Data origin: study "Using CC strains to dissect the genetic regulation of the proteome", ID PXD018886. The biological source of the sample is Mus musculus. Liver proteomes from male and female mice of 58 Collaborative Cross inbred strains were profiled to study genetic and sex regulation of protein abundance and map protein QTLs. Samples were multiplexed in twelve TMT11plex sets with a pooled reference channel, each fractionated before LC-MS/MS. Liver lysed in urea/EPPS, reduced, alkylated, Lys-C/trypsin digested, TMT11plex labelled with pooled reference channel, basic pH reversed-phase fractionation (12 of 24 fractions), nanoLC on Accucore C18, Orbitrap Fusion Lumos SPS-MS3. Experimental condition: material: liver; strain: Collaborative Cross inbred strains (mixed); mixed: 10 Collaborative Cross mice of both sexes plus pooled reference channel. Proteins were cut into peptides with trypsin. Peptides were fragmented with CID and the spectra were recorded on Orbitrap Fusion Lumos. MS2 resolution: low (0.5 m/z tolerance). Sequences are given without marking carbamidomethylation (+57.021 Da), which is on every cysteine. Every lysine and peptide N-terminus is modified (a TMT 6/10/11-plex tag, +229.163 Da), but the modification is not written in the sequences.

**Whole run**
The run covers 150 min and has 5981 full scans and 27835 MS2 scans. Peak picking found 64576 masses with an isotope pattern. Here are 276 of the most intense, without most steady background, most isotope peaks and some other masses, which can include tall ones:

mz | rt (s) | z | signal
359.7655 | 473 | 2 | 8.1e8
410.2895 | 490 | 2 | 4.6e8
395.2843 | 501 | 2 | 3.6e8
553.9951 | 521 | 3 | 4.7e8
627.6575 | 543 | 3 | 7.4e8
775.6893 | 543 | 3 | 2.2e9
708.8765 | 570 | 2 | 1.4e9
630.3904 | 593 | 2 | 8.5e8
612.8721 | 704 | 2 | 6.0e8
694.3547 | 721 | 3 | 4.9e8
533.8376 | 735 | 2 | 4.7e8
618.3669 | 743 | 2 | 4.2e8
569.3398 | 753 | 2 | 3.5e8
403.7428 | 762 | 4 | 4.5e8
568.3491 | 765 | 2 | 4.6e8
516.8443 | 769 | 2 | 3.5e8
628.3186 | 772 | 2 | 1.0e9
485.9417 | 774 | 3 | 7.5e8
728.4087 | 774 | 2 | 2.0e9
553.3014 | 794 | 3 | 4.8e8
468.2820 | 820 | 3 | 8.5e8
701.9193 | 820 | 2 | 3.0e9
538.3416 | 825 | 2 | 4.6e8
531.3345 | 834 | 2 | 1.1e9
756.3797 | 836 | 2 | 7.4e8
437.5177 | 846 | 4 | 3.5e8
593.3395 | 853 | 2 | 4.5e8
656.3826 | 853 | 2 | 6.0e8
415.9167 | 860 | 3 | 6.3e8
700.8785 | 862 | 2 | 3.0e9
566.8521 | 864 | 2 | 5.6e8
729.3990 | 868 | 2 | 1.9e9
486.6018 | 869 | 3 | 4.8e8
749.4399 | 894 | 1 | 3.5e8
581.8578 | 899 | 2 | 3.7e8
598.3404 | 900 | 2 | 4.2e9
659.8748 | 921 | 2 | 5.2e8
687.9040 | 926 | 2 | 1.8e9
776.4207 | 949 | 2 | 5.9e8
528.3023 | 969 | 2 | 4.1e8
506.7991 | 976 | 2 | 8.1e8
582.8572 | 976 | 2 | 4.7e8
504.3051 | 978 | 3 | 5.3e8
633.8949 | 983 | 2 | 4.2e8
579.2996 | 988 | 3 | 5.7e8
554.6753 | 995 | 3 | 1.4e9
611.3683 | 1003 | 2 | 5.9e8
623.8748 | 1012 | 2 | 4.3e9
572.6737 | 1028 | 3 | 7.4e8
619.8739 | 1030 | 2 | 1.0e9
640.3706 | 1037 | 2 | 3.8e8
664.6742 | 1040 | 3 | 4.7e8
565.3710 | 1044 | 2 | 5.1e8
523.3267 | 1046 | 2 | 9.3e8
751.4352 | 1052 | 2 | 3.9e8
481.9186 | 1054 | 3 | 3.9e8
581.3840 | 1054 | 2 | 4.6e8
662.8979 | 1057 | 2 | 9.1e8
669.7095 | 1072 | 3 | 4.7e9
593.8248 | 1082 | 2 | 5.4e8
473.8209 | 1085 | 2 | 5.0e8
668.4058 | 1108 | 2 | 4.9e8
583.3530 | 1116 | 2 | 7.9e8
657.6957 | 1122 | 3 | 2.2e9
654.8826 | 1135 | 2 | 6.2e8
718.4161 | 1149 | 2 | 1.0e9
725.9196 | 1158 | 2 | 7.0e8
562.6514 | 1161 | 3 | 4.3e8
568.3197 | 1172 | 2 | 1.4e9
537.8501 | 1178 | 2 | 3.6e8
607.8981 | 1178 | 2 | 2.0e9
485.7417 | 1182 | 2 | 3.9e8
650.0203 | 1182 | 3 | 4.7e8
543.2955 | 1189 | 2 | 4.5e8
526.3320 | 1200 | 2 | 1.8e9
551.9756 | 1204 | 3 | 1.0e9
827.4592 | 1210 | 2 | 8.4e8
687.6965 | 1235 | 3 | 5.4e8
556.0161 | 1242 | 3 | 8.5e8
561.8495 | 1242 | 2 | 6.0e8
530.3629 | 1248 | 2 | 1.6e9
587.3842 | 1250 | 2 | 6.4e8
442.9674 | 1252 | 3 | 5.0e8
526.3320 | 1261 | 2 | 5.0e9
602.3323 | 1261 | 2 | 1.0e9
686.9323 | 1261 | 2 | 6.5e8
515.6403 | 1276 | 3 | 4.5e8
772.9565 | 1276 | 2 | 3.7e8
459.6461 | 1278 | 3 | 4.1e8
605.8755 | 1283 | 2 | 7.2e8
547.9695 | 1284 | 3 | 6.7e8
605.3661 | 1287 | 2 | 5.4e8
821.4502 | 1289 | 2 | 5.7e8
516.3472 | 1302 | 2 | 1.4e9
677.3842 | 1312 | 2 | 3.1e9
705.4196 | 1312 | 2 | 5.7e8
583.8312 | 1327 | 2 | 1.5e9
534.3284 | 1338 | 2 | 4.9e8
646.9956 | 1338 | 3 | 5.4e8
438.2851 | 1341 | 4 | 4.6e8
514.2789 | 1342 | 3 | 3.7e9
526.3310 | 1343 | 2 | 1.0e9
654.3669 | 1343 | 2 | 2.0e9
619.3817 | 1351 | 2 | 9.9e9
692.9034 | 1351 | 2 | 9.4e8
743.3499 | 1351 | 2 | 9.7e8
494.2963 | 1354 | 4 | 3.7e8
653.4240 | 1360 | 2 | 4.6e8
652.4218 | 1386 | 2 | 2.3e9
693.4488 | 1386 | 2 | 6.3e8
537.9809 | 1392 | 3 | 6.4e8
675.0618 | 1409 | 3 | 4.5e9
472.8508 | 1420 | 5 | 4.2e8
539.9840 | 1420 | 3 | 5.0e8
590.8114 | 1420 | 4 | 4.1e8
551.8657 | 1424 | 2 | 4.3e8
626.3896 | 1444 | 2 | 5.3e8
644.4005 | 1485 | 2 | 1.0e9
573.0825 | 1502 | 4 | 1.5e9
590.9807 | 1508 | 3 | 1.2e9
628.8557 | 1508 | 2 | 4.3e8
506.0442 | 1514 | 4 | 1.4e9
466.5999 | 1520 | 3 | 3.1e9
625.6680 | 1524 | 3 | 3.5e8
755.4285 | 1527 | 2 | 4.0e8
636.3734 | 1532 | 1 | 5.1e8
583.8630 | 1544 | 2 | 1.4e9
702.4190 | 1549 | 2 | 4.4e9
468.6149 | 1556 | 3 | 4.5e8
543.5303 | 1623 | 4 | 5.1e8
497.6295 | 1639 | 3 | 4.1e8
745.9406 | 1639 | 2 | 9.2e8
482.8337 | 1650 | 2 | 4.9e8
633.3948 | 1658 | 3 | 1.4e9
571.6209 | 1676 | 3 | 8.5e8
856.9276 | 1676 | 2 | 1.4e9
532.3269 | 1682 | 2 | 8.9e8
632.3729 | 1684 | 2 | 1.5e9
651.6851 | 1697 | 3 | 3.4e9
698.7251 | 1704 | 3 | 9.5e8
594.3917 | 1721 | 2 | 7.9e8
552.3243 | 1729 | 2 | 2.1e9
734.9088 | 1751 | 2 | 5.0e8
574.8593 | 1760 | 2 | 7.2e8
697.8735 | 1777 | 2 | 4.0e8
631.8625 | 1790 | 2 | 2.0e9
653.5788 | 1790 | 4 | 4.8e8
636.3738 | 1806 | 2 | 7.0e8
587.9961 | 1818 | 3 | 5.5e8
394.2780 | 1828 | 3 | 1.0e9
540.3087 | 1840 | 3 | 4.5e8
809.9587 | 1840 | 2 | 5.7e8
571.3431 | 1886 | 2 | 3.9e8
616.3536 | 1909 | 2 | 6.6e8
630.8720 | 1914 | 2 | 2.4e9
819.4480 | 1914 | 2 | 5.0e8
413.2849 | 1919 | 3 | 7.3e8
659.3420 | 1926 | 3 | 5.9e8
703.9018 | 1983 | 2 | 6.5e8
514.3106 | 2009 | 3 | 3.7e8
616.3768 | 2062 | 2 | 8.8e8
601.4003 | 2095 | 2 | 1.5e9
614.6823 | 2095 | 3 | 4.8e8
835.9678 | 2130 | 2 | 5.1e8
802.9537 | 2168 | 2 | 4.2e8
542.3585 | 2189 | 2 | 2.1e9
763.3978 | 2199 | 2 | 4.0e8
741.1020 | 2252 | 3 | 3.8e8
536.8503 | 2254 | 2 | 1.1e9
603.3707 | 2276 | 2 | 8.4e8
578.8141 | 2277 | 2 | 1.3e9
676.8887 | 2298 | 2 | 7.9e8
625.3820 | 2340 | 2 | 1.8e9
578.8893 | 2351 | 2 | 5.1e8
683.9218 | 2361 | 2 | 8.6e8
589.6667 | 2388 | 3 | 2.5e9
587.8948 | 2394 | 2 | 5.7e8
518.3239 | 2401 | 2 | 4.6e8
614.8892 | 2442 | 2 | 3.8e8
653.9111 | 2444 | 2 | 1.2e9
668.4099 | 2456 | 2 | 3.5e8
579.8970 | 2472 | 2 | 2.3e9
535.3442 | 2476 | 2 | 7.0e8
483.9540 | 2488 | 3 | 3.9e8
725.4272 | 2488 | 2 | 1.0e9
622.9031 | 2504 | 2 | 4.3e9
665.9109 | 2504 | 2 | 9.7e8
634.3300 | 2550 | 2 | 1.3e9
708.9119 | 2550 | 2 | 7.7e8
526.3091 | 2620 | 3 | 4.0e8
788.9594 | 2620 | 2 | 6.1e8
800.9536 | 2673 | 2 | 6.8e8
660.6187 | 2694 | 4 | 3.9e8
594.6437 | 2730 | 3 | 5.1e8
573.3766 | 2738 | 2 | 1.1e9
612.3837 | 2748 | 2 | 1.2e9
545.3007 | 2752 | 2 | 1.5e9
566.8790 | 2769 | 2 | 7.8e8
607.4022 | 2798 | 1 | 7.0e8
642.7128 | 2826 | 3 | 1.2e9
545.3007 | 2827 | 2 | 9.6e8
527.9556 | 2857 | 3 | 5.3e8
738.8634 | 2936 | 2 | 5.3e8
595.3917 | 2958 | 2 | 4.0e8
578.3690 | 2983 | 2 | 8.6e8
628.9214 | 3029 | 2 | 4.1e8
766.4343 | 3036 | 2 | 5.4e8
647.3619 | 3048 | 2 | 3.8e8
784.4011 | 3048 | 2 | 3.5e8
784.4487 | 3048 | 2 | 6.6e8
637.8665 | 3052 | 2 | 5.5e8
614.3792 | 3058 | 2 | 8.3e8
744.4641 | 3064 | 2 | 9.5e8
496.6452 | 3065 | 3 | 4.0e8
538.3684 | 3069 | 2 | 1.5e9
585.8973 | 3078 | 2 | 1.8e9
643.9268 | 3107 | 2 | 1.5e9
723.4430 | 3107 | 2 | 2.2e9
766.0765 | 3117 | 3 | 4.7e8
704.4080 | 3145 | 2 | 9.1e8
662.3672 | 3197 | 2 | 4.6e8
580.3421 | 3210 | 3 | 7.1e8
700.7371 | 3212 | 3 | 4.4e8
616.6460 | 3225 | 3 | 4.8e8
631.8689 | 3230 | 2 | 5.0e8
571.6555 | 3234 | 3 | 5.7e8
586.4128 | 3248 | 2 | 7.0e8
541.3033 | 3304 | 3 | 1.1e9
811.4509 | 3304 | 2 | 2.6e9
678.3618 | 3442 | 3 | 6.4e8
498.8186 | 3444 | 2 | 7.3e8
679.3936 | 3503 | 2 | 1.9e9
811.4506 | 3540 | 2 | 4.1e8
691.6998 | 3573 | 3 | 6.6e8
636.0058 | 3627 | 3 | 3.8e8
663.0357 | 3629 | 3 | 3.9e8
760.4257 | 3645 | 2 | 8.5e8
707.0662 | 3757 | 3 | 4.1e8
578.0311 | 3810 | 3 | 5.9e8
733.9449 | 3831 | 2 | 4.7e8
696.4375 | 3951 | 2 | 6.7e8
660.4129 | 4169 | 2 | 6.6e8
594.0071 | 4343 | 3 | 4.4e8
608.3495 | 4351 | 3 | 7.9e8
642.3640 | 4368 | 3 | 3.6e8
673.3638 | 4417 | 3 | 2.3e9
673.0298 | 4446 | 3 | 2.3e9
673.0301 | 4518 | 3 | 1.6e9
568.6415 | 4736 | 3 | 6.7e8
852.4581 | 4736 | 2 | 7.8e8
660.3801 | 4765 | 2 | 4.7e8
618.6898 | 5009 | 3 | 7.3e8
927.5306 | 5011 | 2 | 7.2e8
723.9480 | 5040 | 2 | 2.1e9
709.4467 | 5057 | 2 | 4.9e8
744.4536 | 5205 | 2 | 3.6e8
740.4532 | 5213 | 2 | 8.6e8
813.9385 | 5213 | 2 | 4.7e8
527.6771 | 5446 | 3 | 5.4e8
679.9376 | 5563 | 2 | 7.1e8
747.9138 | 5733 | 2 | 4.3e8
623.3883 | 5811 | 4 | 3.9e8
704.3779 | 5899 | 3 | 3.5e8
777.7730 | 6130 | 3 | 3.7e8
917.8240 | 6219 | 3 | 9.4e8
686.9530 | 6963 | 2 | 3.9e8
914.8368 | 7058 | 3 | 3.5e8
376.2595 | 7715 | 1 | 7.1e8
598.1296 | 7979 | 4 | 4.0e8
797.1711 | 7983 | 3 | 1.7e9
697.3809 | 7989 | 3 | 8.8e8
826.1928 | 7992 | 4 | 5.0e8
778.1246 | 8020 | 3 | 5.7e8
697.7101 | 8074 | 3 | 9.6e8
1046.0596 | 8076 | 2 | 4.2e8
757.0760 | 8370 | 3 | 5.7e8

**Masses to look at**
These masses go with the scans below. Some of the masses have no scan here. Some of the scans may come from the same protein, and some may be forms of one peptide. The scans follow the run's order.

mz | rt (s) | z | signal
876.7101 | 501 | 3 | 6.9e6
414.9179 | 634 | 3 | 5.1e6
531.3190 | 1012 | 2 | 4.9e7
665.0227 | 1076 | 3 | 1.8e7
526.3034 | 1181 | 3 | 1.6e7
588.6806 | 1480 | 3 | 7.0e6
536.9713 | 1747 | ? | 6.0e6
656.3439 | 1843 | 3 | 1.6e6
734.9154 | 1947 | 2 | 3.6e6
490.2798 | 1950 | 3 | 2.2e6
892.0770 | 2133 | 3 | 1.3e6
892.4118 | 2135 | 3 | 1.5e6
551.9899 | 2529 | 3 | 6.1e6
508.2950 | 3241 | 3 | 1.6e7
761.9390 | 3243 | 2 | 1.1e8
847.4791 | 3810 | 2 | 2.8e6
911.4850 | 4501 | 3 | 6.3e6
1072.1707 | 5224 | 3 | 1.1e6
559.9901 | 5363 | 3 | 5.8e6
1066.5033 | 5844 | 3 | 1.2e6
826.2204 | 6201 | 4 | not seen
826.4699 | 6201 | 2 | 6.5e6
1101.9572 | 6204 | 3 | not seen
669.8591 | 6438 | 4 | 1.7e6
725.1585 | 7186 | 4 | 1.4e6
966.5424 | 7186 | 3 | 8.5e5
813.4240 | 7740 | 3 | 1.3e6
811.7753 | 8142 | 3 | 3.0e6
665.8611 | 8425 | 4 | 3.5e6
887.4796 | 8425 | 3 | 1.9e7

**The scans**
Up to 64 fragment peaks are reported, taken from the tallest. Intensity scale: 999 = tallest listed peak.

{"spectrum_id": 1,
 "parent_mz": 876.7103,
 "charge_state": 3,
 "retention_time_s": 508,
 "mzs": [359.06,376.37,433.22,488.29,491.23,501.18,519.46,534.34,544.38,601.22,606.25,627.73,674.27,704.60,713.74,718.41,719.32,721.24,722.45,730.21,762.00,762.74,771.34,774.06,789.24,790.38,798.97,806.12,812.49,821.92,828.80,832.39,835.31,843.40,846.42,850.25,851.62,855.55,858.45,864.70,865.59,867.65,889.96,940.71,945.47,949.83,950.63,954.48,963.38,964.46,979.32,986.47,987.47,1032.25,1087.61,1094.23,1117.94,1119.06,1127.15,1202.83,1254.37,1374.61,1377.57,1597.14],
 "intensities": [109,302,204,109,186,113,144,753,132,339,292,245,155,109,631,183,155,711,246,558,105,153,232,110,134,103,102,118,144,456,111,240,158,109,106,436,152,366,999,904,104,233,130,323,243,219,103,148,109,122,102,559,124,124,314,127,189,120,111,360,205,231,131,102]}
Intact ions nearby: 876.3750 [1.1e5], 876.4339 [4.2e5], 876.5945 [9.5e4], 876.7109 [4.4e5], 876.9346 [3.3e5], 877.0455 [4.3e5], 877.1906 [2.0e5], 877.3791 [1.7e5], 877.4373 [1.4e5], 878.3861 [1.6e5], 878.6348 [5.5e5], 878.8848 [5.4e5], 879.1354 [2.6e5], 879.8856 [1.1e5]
Shortlist:
1. EELEQQTDGDCDEEDDDK: very strong, 99%
Protein: Translocation protein SEC62 (Sec62, Q8BU14)
Peak identities:
376.37: y1
491.23: y2
606.25: y3
721.24: y4
850.25: y5
979.32: y6
1094.23: y7
1254.37: y8
627.73: y8 2+
713.74: y10 2+
771.34: y11 2+
821.92: y12 2+
949.83: y14 2+
359.06: b1
488.29: b2
601.22: b3
730.21: b4
858.45: b5
986.47: b6
1087.61: b7
1374.61: b10
889.96: b13 2+
954.48: b14 2+
832.39: y5-H2O
945.47: b14-H2O 2+
1117.94: b17-H2O 2+
987.47: b6 isotope

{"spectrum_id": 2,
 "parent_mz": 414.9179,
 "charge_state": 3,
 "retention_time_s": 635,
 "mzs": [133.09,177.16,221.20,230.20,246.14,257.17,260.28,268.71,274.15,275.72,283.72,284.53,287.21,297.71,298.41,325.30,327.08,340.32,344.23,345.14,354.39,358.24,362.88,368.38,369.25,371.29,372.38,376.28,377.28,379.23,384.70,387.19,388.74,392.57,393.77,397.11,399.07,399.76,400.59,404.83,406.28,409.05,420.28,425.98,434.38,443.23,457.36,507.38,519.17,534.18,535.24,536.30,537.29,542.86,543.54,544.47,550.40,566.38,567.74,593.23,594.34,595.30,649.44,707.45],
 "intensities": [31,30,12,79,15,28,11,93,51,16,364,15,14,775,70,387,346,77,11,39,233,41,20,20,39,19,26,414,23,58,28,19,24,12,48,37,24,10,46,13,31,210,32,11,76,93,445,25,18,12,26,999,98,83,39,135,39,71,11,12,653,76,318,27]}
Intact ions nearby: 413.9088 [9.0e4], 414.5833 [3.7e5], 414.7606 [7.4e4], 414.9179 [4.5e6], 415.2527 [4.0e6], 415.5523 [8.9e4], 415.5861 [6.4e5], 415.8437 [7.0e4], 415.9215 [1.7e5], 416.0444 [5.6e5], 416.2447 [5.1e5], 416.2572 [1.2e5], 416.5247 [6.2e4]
Shortlist:
1. GIGHLCK: very strong, 99%
Protein: L-serine dehydratase/L-threonine deaminase (Sds, Q8VBT2)
Peak identities:
376.28: y1
536.30: y2
268.71: y2 2+
649.44: y3
325.30: y3 2+
393.77: y4 2+
457.36: b3
594.34: b4
297.71: b4 2+
707.45: b5
354.39: b5 2+
434.38: b6 2+
358.24: y1-H2O
409.05: prec-H2O 3+
377.28: y1 isotope
537.29: y2 isotope
595.30: b4 isotope

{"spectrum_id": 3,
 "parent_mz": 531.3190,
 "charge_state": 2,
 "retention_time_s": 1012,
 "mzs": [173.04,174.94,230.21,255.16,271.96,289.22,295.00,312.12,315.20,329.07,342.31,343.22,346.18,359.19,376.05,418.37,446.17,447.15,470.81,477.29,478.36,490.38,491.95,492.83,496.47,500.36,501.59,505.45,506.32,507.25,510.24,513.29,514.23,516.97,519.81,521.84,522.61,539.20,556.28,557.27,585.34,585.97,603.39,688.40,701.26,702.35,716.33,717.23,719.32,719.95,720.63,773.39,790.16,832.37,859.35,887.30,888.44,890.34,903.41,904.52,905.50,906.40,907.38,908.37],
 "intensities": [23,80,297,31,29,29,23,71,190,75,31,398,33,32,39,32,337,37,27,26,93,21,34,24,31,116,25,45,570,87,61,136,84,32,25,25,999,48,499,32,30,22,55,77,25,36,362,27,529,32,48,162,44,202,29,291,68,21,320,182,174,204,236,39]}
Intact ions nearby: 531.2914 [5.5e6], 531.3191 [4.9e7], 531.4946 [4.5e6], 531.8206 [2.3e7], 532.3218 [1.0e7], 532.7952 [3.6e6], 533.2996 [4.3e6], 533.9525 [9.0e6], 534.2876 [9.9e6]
Shortlist:
1. LYPIGNR: very strong, 99%
Protein: Cytochrome P450 3A41 (Cyp3a41a, Q9JMA7)
Peak identities:
174.94: y1
289.22: y2
346.18: y3
230.21: y4 2+
556.28: y5
719.32: y6
343.22: b1
506.32: b2
603.39: b3
716.33: b4
773.39: b5
887.30: b6
329.07: y3-NH3
539.20: y5-NH3
701.26: y6-H2O
702.35: y6-NH3
585.34: b3-H2O
315.20: a1
478.36: a2
688.40: a4
522.61: prec-H2O 2+
507.25: b2 isotope
557.27: y5 isotope
717.23: b4 isotope
888.44: b6 isotope

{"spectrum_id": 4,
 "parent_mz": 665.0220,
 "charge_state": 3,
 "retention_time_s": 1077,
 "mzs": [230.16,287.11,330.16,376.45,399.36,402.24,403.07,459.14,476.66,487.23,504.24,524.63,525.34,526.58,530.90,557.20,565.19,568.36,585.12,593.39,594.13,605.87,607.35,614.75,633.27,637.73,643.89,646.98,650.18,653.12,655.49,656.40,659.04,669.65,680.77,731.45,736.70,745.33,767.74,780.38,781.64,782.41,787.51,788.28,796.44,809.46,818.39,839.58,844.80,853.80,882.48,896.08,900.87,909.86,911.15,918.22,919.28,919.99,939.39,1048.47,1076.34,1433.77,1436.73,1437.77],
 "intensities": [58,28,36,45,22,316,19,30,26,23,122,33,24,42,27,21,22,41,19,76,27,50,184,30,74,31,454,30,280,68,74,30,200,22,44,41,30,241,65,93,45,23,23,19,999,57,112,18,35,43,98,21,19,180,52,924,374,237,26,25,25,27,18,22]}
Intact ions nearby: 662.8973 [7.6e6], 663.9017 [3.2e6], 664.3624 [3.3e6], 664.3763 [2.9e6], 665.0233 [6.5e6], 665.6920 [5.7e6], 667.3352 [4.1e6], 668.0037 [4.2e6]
Shortlist: unassigned

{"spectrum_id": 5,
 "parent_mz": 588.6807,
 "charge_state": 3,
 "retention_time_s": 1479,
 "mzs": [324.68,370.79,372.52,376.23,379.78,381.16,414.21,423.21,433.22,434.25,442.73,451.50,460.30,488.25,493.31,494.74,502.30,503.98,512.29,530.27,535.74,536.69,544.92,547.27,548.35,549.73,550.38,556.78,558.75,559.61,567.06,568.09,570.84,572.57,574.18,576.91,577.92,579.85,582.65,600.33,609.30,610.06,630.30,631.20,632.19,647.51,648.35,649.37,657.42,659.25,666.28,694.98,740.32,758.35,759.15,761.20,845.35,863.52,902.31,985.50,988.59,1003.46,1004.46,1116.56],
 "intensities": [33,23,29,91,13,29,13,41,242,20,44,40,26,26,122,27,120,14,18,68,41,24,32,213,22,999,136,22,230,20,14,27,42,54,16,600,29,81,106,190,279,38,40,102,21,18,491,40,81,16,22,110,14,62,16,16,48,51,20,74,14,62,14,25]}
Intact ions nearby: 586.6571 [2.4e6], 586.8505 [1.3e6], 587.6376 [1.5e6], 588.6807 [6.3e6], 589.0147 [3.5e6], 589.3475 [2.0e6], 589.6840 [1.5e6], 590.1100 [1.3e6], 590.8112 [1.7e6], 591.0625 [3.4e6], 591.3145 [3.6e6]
Shortlist:
1. LGTASVSGTITNGK: very strong, 99%
Protein: p21-activated protein kinase-interacting protein 1 (Pak1ip1, Q9DCE5)
Peak identities:
376.23: y1
433.22: y2
547.27: y3
648.35: y4
324.68: y4 2+
381.16: y5 2+
460.30: y7 2+
758.35: b6
423.21: b7 2+
1003.46: b9
502.30: b9 2+
1116.56: b10
558.75: b10 2+
609.30: b11 2+
666.28: b12 2+
694.98: b13 2+
530.27: y3-NH3
630.30: y4-H2O
442.73: b8-H2O 2+
985.50: b9-H2O
493.31: b9-H2O 2+
549.73: b10-H2O 2+
600.33: b11-H2O 2+
657.42: b12-H2O 2+
582.65: prec-H2O 3+
434.25: y2 isotope
548.35: y3 isotope
649.37: y4 isotope
1004.46: b9 isotope

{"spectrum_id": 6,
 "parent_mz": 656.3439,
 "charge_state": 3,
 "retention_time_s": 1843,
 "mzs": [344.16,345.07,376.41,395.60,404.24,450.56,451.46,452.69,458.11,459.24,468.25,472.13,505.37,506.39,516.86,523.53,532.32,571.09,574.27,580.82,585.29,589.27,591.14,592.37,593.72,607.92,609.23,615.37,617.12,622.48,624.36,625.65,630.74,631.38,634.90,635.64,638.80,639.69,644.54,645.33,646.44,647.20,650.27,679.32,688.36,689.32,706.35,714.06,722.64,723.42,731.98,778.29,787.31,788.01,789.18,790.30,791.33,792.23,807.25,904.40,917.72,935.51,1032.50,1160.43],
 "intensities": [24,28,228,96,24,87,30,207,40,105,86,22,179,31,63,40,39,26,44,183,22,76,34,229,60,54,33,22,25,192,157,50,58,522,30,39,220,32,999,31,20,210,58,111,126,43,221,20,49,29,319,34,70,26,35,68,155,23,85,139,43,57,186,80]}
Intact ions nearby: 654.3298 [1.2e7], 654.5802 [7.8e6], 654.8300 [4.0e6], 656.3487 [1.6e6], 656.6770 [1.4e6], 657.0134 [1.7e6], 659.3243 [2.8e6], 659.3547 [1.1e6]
Shortlist:
1. DIMSDLQQTNSEK: very strong, 99%
Protein: Utrophin (Utrn, E9Q6R7)
Peak identities:
376.41: y1
505.37: y2
592.37: y3
706.35: y4
807.25: y5
404.24: y5 2+
935.51: y6
468.25: y6 2+
532.32: y7 2+
345.07: b1
589.27: b3
791.33: b5
904.40: b6
452.69: b6 2+
1032.50: b7
516.86: b7 2+
1160.43: b8
580.82: b8 2+
631.38: b9 2+
731.98: b11 2+
574.27: y3-H2O
459.24: y6-H2O 2+
622.48: b9-H2O 2+
679.32: b10-H2O 2+
688.36: b10 2+ or y4-H2O
506.39: y2 isotope
792.23: b5 isotope

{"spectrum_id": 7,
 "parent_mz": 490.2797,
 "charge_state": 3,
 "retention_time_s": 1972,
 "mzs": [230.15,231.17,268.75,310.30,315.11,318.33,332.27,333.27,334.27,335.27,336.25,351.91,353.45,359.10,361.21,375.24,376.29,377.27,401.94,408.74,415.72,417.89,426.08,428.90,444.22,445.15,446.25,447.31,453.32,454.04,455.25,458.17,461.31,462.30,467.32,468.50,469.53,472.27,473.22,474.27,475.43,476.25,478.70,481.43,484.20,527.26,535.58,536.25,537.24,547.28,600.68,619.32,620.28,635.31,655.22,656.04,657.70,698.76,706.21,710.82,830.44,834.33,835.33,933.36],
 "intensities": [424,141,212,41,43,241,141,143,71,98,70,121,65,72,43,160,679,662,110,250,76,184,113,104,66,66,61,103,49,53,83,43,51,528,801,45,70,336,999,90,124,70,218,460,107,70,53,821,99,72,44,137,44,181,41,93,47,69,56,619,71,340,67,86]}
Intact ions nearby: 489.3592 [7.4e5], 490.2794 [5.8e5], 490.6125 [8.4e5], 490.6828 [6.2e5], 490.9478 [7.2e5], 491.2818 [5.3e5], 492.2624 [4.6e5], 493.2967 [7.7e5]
Shortlist:
1. ELFSQVCK: very strong, 99%
Protein: Ubiquitin carboxyl-terminal hydrolase 16 (Usp16, Q99LG0)
Peak identities:
376.29: y1
536.25: y2
268.75: y2 2+
635.31: y3
318.33: y3 2+
426.08: y5 2+
359.10: b1
472.27: b2
619.32: b3
706.21: b4
834.33: b5
417.89: b5 2+
933.36: b6
467.32: b6 2+
408.74: b5-H2O 2+
458.17: b6-H2O 2+
444.22: a2
484.20: prec-H2O 3+
537.24: y2 isotope
620.28: b3 isotope
835.33: b5 isotope

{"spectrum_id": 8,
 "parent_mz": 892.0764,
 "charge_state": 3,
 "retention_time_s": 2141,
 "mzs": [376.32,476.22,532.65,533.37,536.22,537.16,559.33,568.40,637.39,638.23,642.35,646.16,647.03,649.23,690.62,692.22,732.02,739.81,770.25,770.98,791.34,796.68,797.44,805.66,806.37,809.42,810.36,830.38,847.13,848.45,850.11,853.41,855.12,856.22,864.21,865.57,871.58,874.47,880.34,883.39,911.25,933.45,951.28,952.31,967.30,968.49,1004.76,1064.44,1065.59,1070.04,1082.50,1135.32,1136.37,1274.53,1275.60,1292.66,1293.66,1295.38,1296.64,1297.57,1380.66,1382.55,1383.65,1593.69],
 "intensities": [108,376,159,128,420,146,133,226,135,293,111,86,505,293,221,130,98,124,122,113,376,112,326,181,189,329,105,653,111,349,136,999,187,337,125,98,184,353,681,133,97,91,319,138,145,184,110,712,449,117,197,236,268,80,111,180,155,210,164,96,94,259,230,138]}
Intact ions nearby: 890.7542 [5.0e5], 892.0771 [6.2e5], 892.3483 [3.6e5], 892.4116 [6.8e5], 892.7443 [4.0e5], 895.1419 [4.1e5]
Shortlist:
1. CSCENAIACSPIDGTCICK: very strong, 99%
Protein: Platelet endothelial aggregation receptor 1 (Pear1, Q8VIK5)
Peak identities:
376.32: y1
536.22: y2
649.23: y3
809.42: y4
967.30: y6
1082.50: y7
1292.66: y9
647.03: y9 2+
690.62: y10 2+
770.25: y11 2+
806.37: y12 2+
880.34: b5
951.28: b6
476.22: b6 2+
1064.44: b7
1135.32: b8
568.40: b8 2+
1295.38: b9
1382.55: b10
692.22: b10 2+
933.45: b15 2+
1070.04: b17 2+
791.34: y4-H2O
1275.60: y9-NH3
1593.69: y12-NH3
853.41: y13-H2O 2+
537.16: y2 isotope
810.36: y4 isotope
952.31: b6 isotope
1065.59: b7 isotope
1293.66: y9 isotope
1383.65: b10 isotope

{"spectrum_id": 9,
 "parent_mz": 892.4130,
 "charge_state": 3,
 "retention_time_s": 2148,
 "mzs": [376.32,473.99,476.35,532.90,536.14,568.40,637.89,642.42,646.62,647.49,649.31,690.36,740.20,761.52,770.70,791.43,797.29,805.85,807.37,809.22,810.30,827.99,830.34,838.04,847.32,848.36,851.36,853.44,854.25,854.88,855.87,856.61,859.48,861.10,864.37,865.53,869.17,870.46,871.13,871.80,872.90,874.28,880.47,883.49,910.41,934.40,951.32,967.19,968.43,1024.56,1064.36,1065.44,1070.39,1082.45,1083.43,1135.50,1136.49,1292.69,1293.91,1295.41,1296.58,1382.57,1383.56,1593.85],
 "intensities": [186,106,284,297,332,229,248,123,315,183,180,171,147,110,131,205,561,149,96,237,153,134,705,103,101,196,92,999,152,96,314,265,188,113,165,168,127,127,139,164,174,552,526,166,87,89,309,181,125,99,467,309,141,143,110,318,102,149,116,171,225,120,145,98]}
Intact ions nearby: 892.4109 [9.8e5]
Shortlist:
1. CSCENAIACSPIDGTCICK isolated at M+1: very strong, 99%
Protein: Platelet endothelial aggregation receptor 1 (Pear1, Q8VIK5)
Peak identities:
376.32: y1
536.14: y2
649.31: y3
809.22: y4
910.41: y5
967.19: y6
1082.45: y7
1292.69: y9
646.62: y9 2+
690.36: y10 2+
770.70: y11 2+
805.85: y12 2+
880.47: b5
951.32: b6
1064.36: b7
1135.50: b8
1295.41: b9
1382.57: b10
740.20: b11 2+
797.29: b12 2+
1070.39: b17 2+
791.43: y4-H2O
637.89: y9-H2O 2+
853.44: y13-H2O 2+
810.30: y4 isotope
1065.44: b7 isotope
1083.43: y7 isotope
1136.49: b8 isotope

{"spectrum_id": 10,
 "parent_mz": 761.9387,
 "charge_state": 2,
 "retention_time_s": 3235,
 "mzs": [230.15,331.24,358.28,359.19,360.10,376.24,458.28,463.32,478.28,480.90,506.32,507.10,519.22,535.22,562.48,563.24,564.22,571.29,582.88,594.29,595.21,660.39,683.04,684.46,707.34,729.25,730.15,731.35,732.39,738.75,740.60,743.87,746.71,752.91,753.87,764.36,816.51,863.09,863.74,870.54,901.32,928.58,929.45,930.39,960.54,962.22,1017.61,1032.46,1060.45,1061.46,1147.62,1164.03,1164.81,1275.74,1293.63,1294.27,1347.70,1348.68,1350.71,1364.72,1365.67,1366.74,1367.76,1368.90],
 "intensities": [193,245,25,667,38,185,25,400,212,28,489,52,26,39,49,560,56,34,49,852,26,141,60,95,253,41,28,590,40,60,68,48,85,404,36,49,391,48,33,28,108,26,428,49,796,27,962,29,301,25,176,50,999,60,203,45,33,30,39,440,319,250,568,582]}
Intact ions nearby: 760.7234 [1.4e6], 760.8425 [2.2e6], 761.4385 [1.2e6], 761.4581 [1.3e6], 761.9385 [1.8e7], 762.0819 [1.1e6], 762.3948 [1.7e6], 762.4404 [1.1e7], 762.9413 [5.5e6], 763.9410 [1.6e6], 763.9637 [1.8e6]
Shortlist:
1. EFGPVGIMSK: very strong, 99%
Protein: Cytochrome P450 3A41 (Cyp3a41a, Q9JMA7)
Peak identities:
376.24: y1
463.32: y2
594.29: y3
707.34: y4
764.36: y5
960.54: y7
480.90: y7 2+
1017.61: y8
1164.81: y9
582.88: y9 2+
359.19: b1
506.32: b2
563.24: b3
660.39: b4
816.51: b6
929.45: b7
1060.45: b8
1147.62: b9
358.28: y1-H2O
331.24: a1
478.28: a2
535.22: a3
1032.46: a8
752.91: prec-H2O 2+
360.10: b1 isotope
564.22: b3 isotope
595.21: y3 isotope
930.39: b7 isotope
1061.46: b8 isotope

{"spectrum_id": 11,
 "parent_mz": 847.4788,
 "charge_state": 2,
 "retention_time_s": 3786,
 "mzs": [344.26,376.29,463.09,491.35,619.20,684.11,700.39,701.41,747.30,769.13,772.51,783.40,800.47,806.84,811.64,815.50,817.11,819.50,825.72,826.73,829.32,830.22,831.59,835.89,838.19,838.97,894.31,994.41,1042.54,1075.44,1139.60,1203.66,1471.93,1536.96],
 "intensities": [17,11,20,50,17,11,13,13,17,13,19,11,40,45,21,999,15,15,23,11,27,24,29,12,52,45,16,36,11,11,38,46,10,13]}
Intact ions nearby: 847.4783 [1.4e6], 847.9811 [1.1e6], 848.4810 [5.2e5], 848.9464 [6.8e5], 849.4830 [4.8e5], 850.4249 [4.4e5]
Shortlist:
1. NFPLVM[+15.9949]QGWK: very strong, 99%
Protein: Aldehyde dehydrogenase X, mitochondrial (Aldh1b1, Q9CZS1)
Peak identities:
376.29: y1
1203.66: y8
491.35: b2
800.47: b5

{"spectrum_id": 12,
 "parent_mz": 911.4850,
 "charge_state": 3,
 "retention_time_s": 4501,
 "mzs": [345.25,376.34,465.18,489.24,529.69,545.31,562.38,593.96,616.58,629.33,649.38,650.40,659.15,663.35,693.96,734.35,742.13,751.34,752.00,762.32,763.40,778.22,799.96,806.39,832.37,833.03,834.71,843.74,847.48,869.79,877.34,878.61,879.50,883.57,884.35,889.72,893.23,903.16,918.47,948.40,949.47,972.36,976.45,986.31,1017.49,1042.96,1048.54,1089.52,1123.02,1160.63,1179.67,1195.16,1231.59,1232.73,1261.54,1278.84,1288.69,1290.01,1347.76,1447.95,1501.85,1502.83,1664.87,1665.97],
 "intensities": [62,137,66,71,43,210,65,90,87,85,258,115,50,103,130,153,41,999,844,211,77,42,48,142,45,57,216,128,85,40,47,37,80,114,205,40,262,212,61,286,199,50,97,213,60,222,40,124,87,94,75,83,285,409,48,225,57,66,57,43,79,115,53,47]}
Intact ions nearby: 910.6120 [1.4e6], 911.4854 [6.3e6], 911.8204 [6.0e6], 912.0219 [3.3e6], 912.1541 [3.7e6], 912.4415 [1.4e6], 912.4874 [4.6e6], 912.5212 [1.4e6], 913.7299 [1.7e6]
Shortlist:
1. DKPEEEAEDPSVWLCLK: very strong, 99%
Protein: Ubiquitin carboxyl-terminal hydrolase 16 (Usp16, Q99LG0)
Peak identities:
376.34: y1
489.24: y2
649.38: y3
762.32: y4
948.40: y5
1231.59: y8
616.58: y8 2+
903.16: y13 2+
345.25: b1
593.96: b6 2+
629.33: b7 2+
693.96: b8 2+
1501.85: b9
751.34: b9 2+
799.96: b10 2+
843.74: b11 2+
893.23: b12 2+
986.31: b13 2+
1042.96: b14 2+
1123.02: b15 2+
834.71: b11-H2O 2+ or b11-NH3 2+
884.35: b12-NH3 2+ or b12-H2O 2+
650.40: y3 isotope
763.40: y4 isotope
949.47: y5 isotope

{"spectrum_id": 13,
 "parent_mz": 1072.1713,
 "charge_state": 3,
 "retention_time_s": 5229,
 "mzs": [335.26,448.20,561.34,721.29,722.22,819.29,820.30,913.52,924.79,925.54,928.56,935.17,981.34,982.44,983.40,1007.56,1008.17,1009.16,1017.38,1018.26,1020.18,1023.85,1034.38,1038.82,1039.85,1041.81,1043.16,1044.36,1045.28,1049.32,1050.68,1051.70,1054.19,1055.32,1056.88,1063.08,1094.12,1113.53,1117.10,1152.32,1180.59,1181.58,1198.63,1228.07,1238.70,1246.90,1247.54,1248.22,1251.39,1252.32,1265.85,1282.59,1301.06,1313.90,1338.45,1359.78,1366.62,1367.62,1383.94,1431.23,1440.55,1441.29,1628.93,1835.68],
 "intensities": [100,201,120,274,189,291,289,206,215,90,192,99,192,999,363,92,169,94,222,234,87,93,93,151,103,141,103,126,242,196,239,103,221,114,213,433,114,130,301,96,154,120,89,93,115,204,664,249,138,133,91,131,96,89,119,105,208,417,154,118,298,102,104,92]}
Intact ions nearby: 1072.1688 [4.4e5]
Shortlist:
1. NM[+15.9949]NTLYPDATPEELQAMDN[+0.9840]VCIICR: weak, 45%
2. NM[+15.9949]NTLYPDATPEELQAMDNVCIICR isolated at M+1: very weak, 35%
Either deamidation, or the instrument picked a heavier isotope.
Protein: E3 ubiquitin-protein ligase synoviolin (Syvn1, A0A0R4J1R1), if the peptide is right
Peak identities (best match):
448.20: y3
561.34: y4
721.29: y5
924.79: y15 2+
1117.10: y19 2+
1198.63: y20 2+
819.29: b5
982.44: b6
1366.62: b10
1017.38: b16 2+
1247.54: b20 2+
1383.94: b22 2+
1440.55: b23 2+
1238.70: b20-H2O 2+
983.40: b6 isotope

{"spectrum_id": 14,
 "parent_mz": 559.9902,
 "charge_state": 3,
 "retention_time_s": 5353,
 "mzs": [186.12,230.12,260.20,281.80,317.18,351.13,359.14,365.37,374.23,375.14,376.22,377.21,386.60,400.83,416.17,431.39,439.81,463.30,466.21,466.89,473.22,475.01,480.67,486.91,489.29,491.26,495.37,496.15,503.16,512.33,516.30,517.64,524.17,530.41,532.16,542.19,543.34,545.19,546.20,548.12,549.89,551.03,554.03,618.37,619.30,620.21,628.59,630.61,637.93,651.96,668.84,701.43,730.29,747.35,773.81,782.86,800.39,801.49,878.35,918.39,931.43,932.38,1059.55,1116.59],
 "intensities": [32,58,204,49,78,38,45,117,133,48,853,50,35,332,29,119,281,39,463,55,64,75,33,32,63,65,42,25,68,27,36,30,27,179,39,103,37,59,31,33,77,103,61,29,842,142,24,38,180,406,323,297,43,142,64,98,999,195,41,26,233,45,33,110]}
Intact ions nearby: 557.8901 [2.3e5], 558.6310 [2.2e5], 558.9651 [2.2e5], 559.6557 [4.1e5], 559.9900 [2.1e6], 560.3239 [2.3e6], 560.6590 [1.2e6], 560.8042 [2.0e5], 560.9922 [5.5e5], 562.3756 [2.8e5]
Against scan 11, the neutral mass is about 15.99 Da lighter. The peaks in common include scan 11's b2, b5 and y1.
Shortlist:
1. NFPLVMQGWK: very strong, 99%
Protein: Aldehyde dehydrogenase X, mitochondrial (Aldh1b1, Q9CZS1)
Peak identities:
376.22: y1
619.30: y3
747.35: y4
374.23: y4 2+
878.35: y5
439.81: y5 2+
489.29: y6 2+
491.26: b2
701.43: b4
800.39: b5
400.83: b5 2+
931.43: b6
466.21: b6 2+
1059.55: b7
530.41: b7 2+
1116.59: b8
651.96: b9 2+
359.14: y1-NH3
730.29: y4-NH3
431.39: y5-NH3 2+
473.22: b2-H2O
463.30: a2
377.21: y1 isotope
620.21: y3 isotope
801.49: b5 isotope
932.38: b6 isotope

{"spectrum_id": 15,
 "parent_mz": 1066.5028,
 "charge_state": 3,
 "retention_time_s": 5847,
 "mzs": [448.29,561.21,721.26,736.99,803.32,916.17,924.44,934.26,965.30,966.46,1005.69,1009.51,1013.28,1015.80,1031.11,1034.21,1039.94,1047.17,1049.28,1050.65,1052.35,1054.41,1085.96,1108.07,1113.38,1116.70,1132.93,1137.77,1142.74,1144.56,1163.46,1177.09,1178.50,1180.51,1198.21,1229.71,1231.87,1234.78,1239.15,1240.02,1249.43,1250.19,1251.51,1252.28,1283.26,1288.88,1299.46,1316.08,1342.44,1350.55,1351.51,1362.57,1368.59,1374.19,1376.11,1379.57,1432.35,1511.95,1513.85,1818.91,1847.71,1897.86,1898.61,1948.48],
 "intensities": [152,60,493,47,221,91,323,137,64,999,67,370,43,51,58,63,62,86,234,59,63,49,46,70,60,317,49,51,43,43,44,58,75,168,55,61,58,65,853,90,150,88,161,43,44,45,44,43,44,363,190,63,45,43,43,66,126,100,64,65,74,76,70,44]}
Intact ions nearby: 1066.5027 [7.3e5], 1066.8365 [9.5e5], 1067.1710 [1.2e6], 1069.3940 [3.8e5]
Shortlist:
1. NMNTLYPDATPEELQAMDNVCIICR: very strong, 99%
Protein: E3 ubiquitin-protein ligase synoviolin (Syvn1, A0A0R4J1R1)
Peak identities:
448.29: y3
721.26: y5
934.26: y7
1049.28: y8
1180.51: y9
1251.51: y10
1379.57: y11
1847.71: y15
924.44: y15 2+
1116.70: y19 2+
1198.21: y20 2+
803.32: b5
966.46: b6
1178.50: b8
1249.43: b9
1350.55: b10
1818.91: b14
1009.51: b16 2+
1239.15: b20 2+
1432.35: b23 2+
1511.95: b24 2+
1163.46: y9-NH3
916.17: y15-NH3 2+ or y7-H2O
1351.51: b10 isotope

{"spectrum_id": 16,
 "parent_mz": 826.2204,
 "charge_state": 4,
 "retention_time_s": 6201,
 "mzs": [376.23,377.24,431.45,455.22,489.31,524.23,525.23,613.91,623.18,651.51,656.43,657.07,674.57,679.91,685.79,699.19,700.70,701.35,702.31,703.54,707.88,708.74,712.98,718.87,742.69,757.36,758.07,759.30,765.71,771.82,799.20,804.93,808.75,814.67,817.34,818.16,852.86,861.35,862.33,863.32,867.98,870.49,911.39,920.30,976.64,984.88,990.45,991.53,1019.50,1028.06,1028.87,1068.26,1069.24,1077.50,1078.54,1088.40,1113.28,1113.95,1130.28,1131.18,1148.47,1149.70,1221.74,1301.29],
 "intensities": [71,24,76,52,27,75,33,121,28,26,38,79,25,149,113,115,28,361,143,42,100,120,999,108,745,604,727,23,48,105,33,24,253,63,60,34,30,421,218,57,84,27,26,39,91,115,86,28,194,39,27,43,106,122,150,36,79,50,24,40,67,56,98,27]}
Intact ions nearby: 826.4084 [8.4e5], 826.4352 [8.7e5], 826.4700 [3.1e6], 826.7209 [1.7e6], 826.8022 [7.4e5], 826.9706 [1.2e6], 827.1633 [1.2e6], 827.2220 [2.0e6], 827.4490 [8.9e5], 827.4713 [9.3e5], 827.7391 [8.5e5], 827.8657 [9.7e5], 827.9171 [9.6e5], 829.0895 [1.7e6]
Shortlist:
1. AKAIVTTASLVPEVESVASECPDLK: very strong, 99%
Protein: Acyl-coenzyme A synthetase ACSM1, mitochondrial (Acsm1, Q91VA0)
Peak identities:
376.23: y1
489.31: y2
701.35: y4
861.35: y5
990.45: y6
1077.50: y7
1148.47: y8
651.51: b9 2+
707.88: b10 2+
757.36: b11 2+
870.49: b13 2+
920.30: b14 2+
984.88: b15 2+
1028.06: b16 2+
1113.28: b18 2+
1301.29: b21 2+
1019.50: b16-NH3 2+ or b16-H2O 2+
377.24: y1 isotope
702.31: y4 isotope
862.33: y5 isotope
991.53: y6 isotope

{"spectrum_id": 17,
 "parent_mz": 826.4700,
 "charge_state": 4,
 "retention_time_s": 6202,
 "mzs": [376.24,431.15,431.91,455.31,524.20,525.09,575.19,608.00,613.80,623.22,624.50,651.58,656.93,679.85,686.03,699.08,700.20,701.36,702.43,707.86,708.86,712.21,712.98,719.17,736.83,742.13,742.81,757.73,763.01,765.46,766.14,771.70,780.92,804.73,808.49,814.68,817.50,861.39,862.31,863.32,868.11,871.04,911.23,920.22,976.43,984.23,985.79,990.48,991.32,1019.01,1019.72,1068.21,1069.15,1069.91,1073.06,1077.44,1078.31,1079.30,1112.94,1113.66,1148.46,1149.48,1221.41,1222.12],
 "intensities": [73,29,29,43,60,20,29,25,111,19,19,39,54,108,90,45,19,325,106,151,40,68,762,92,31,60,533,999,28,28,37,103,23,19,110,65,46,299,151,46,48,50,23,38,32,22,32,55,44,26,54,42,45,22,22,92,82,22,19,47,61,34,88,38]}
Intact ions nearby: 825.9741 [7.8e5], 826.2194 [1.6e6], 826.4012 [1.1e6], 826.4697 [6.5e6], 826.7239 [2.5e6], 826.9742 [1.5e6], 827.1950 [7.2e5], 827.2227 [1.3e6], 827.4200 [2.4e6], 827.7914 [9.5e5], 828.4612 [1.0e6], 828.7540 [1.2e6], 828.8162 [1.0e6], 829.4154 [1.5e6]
Shortlist:
1. AKAIVTTASLVPEVESVASECPDLK isolated at M+1: very strong, 99%
Protein: Acyl-coenzyme A synthetase ACSM1, mitochondrial (Acsm1, Q91VA0)
Peak identities:
376.24: y1
701.36: y4
861.39: y5
431.15: y5 2+
990.48: y6
1077.44: y7
1148.46: y8
707.86: b10 2+
757.73: b11 2+
1221.41: b20 2+
702.43: y4 isotope
862.31: y5 isotope
991.32: y6 isotope
1149.48: y8 isotope

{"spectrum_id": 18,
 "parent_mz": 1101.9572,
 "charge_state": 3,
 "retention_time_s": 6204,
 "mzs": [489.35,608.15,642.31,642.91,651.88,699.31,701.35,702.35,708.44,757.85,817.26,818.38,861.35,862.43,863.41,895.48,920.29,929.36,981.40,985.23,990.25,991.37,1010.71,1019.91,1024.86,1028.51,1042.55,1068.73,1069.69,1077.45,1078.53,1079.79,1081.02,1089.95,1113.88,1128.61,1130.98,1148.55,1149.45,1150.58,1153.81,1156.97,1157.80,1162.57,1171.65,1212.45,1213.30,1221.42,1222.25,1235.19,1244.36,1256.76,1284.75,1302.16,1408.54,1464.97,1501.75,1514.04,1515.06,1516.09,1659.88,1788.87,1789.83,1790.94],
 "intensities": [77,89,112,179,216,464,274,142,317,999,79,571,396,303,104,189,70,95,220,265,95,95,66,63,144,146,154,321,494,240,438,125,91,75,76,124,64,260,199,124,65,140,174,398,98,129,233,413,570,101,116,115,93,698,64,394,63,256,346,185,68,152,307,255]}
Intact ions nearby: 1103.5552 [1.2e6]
Shortlist:
1. AKAIVTTASLVPEVESVASECPDLK isolated at M+2: very strong, 99%
Protein: Acyl-coenzyme A synthetase ACSM1, mitochondrial (Acsm1, Q91VA0)
Peak identities:
489.35: y2
701.35: y4
861.35: y5
990.25: y6
1077.45: y7
1148.55: y8
1788.87: y14
1130.98: y19 2+
1501.75: y24 2+
1042.55: b6
608.15: b8 2+
651.88: b9 2+
708.44: b10 2+
1514.04: b11
757.85: b11 2+
920.29: b14 2+
1028.51: b16 2+
1156.97: b19 2+
1221.42: b20 2+
1284.75: b9-NH3
1068.73: b17-H2O 2+
702.35: y4 isotope
1149.45: y8 isotope

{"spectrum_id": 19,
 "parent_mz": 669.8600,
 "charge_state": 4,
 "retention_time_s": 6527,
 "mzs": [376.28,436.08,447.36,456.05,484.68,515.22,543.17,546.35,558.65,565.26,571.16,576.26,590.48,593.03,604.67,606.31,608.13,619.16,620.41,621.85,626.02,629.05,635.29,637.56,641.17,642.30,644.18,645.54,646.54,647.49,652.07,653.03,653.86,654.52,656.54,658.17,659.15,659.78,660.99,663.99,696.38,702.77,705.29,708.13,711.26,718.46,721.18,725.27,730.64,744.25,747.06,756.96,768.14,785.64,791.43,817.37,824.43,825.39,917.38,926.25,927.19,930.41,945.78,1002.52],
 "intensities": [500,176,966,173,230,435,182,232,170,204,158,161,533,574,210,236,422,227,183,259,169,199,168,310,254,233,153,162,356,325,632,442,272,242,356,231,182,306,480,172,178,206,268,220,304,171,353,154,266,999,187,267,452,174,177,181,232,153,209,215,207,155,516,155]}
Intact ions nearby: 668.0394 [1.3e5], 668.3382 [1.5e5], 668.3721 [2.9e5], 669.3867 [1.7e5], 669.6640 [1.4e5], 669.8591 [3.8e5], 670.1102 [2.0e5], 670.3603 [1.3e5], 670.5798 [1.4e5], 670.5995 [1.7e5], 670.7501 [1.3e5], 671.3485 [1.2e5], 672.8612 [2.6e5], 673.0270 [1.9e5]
Shortlist:
1. NEGATVEVVGEM[+15.9949]LDEAIQVAK: strong, 90%
Protein: L-serine dehydratase/L-threonine deaminase (Sds, Q8VBT2)
Peak identities:
376.28: y1
447.36: y2
546.35: y3
824.43: y13 2+
930.41: b7
658.17: b11 2+
945.78: b16 2+

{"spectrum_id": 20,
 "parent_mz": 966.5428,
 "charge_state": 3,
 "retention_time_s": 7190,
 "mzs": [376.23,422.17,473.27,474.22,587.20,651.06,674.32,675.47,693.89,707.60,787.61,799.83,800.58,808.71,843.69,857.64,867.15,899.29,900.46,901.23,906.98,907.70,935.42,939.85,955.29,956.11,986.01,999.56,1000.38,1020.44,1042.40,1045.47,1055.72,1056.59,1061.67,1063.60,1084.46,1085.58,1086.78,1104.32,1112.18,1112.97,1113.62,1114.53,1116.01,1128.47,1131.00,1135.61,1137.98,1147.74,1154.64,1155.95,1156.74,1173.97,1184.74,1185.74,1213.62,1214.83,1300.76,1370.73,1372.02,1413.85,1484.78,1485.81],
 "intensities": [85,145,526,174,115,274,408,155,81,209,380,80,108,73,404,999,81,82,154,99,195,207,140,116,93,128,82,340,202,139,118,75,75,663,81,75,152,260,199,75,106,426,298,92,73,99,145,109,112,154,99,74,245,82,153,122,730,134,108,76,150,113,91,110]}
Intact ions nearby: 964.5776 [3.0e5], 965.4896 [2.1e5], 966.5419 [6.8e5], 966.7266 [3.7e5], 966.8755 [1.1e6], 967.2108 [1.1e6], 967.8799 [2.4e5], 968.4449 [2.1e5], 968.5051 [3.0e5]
Shortlist:
1. RQTLDQLSEIGQDVGQLLSNPK: very strong, 99%
Protein: Utrophin (Utrn, E9Q6R7)
Peak identities:
376.23: y1
473.27: y2
674.32: y4
787.61: y5
900.46: y6
1184.74: y9
1484.78: y12
907.70: y15 2+
843.69: b5
422.17: b5 2+
1084.46: b7
1300.76: b9
651.06: b9 2+
1413.85: b10
707.60: b10 2+
857.64: b13 2+
906.98: b14 2+
935.42: b15 2+
999.56: b16 2+
1112.97: b18 2+
1155.95: b19 2+
1213.62: b20 2+
1154.64: b8-NH3
587.20: y3 or a3
799.83: b12 2+ or y13 2+
1085.58: y8 or y18 2+
474.22: y2 isotope
675.47: y4 isotope
1185.74: y9 isotope

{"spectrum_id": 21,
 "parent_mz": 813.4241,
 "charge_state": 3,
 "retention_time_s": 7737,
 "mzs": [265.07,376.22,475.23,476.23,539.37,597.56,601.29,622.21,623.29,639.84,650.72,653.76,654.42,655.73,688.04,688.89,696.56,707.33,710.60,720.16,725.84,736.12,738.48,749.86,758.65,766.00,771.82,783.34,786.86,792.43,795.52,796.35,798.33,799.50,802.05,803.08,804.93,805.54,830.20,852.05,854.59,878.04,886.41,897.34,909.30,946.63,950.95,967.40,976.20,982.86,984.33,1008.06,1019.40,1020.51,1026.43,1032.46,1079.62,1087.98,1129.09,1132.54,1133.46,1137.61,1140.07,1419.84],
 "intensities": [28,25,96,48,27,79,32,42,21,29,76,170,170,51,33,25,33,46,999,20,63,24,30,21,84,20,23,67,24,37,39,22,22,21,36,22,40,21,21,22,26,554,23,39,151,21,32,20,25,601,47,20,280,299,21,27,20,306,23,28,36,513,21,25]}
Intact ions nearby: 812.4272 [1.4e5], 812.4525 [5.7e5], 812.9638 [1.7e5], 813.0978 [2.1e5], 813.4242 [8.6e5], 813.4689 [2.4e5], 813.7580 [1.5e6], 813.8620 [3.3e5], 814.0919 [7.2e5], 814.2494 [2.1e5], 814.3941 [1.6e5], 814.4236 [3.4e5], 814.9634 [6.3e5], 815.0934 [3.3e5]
Shortlist:
1. HEPVGVCGQIIPWNFPLVM[+15.9949]: very strong, 99%
Protein: Aldehyde dehydrogenase X, mitochondrial (Aldh1b1, Q9CZS1)
Peak identities:
265.07: y2
475.23: y4
622.21: y5
1019.40: y8
1132.54: y9
653.76: b10 2+
1419.84: b11
710.60: b11 2+
758.65: b12 2+
852.05: b13 2+
909.30: b14 2+
982.86: b15 2+
1087.98: b17 2+
623.29: y5 isotope

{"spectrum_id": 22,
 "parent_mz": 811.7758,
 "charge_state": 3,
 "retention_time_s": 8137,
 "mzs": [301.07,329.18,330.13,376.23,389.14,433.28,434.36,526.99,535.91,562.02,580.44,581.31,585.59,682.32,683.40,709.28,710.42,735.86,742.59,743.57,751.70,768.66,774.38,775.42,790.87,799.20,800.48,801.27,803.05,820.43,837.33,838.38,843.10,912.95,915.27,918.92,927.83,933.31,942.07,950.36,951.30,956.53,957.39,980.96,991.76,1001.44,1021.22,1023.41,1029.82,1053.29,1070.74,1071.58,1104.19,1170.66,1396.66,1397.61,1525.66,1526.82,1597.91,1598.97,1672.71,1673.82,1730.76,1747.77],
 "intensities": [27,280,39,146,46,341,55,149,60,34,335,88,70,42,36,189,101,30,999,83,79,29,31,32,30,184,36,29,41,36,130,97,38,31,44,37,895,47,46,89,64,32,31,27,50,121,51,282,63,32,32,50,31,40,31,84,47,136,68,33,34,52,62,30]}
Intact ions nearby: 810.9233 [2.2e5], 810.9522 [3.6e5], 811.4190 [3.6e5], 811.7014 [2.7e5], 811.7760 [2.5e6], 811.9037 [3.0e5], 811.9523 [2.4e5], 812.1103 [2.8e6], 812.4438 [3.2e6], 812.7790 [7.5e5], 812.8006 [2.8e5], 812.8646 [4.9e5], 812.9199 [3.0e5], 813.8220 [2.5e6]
Shortlist:
1. VPPEVM[+15.9949]TAVDQALQEFGK: very strong, 99%
Protein: Peroxisomal 2,4-dienoyl-CoA reductase [(3E)-enoyl-CoA-producing] (Decr2, Q9WV68)
Peak identities:
376.23: y1
433.28: y2
580.44: y3
709.28: y4
837.33: y5
950.36: y6
682.32: y10 2+
768.66: y12 2+
1053.29: y17 2+
329.18: b1
742.59: b12 2+
799.20: b13 2+
927.83: b15 2+
1001.44: b16 2+
820.43: y5-NH3
301.07: a1
434.36: y2 isotope
581.31: y3 isotope
710.42: y4 isotope
951.30: y6 isotope

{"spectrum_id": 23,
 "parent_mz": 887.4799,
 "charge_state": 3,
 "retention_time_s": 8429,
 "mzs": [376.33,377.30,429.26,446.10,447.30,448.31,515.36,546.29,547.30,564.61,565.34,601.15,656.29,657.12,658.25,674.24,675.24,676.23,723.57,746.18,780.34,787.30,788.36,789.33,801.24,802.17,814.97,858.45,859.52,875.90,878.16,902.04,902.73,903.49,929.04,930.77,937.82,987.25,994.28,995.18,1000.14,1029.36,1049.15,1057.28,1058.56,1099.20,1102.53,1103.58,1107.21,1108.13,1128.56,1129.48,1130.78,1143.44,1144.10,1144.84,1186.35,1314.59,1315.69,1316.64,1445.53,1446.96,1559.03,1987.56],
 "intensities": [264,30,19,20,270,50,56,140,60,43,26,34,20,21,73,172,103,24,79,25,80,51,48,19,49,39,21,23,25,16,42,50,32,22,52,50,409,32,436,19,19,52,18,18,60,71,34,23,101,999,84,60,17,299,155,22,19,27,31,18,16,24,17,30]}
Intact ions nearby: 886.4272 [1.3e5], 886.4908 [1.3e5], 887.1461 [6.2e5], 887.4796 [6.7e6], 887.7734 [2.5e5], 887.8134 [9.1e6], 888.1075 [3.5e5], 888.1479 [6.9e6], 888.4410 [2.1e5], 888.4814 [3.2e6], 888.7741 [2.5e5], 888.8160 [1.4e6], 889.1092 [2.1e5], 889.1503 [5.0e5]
Relative to scan 19, the neutral mass is about 15.99 Da lighter. The peaks in common include scan 19's y1, y2 and y3. Shifted by that mass, divided by the ion's charge: scan 19's b16 2+ to 937.82.
Shortlist:
1. NEGATVEVVGEMLDEAIQVAK: very strong, 99%
Protein: L-serine dehydratase/L-threonine deaminase (Sds, Q8VBT2)
Peak identities:
376.33: y1
447.30: y2
546.29: y3
787.30: y5
858.45: y6
1102.53: y8
930.77: y15 2+
601.15: b4
801.24: b6
1029.36: b8
1128.56: b9
1314.59: b11
1445.53: b12
723.57: b12 2+
780.34: b13 2+
902.04: b15 2+
937.82: b16 2+
994.28: b17 2+
1107.21: b19 2+
1143.44: b20 2+
674.24: y4 or y10 2+
377.30: y1 isotope
448.31: y2 isotope
547.30: y3 isotope
1103.58: y8 isotope
1129.48: b9 isotope

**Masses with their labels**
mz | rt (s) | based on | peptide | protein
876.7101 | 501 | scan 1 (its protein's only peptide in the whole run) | EELEQQTDGDCDEEDDDK | Sec62 (rests on one peptide)
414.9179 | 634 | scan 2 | GIGHLCK | Sds
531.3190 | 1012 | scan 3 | LYPIGNR | Cyp3a41a
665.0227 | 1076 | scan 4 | unlabelled | -
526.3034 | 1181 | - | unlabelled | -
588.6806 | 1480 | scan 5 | LGTASVSGTITNGK | Pak1ip1
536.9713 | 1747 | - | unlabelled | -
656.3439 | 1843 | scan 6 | DIMSDLQQTNSEK | Utrn
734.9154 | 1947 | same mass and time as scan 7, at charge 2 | ELFSQVCK | Usp16
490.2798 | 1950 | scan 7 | ELFSQVCK | Usp16
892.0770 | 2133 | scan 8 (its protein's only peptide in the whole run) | CSCENAIACSPIDGTCICK | Pear1 (rests on one peptide)
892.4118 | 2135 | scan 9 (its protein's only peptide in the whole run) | CSCENAIACSPIDGTCICK isolated at M+1 | Pear1 (rests on one peptide)
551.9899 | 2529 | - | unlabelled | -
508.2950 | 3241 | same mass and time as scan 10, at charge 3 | EFGPVGIMSK | Cyp3a41a
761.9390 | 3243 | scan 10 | EFGPVGIMSK | Cyp3a41a
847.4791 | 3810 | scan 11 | NFPLVM[+15.9949]QGWK | Aldh1b1
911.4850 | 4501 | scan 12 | DKPEEEAEDPSVWLCLK | Usp16
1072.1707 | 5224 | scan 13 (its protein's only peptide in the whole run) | NM[+15.9949]NTLYPDATPEELQAMDN[+0.9840]VCIICR (only a guess) | Syvn1, if the peptide is right (rests on one peptide)
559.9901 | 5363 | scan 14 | NFPLVMQGWK | Aldh1b1
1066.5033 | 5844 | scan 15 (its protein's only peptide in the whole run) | NMNTLYPDATPEELQAMDNVCIICR | Syvn1 (rests on one peptide)
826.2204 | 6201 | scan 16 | AKAIVTTASLVPEVESVASECPDLK | Acsm1
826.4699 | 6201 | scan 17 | AKAIVTTASLVPEVESVASECPDLK isolated at M+1 | Acsm1
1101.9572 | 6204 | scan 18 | AKAIVTTASLVPEVESVASECPDLK isolated at M+2 | Acsm1
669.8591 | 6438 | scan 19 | NEGATVEVVGEM[+15.9949]LDEAIQVAK | Sds
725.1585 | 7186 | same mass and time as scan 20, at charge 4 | RQTLDQLSEIGQDVGQLLSNPK | Utrn
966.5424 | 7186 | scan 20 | RQTLDQLSEIGQDVGQLLSNPK | Utrn
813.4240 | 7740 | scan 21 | HEPVGVCGQIIPWNFPLVM[+15.9949] | Aldh1b1
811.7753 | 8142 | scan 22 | VPPEVM[+15.9949]TAVDQALQEFGK | Decr2
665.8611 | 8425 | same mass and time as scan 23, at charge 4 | NEGATVEVVGEMLDEAIQVAK | Sds
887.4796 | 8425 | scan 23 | NEGATVEVVGEMLDEAIQVAK | Sds

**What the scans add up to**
- Scans 2, 19 and 23: 2 peptides of L-serine dehydratase/L-threonine deaminase (Sds, Q8VBT2). These scans cover residues 44-50 and 101-121 of its 327 residues.
- Scans 3 and 10: 2 peptides of Cytochrome P450 3A41 (Cyp3a41a, Q9JMA7). These scans cover residues 107-116 and 367-373 of its 504 residues.
- Scans 6 and 20: 2 peptides of Utrophin (Utrn, E9Q6R7). These scans cover residues 142-154 and 584-605 of its 3430 residues.
- Scans 7 and 12: 2 peptides of Ubiquitin carboxyl-terminal hydrolase 16 (Usp16, Q99LG0). These scans cover residues 59-75 and 279-286 of its 825 residues.
- Scans 11, 14 and 21: 2 peptides of Aldehyde dehydrogenase X, mitochondrial (Aldh1b1, Q9CZS1). These scans cover residues 175-197 of its 519 residues.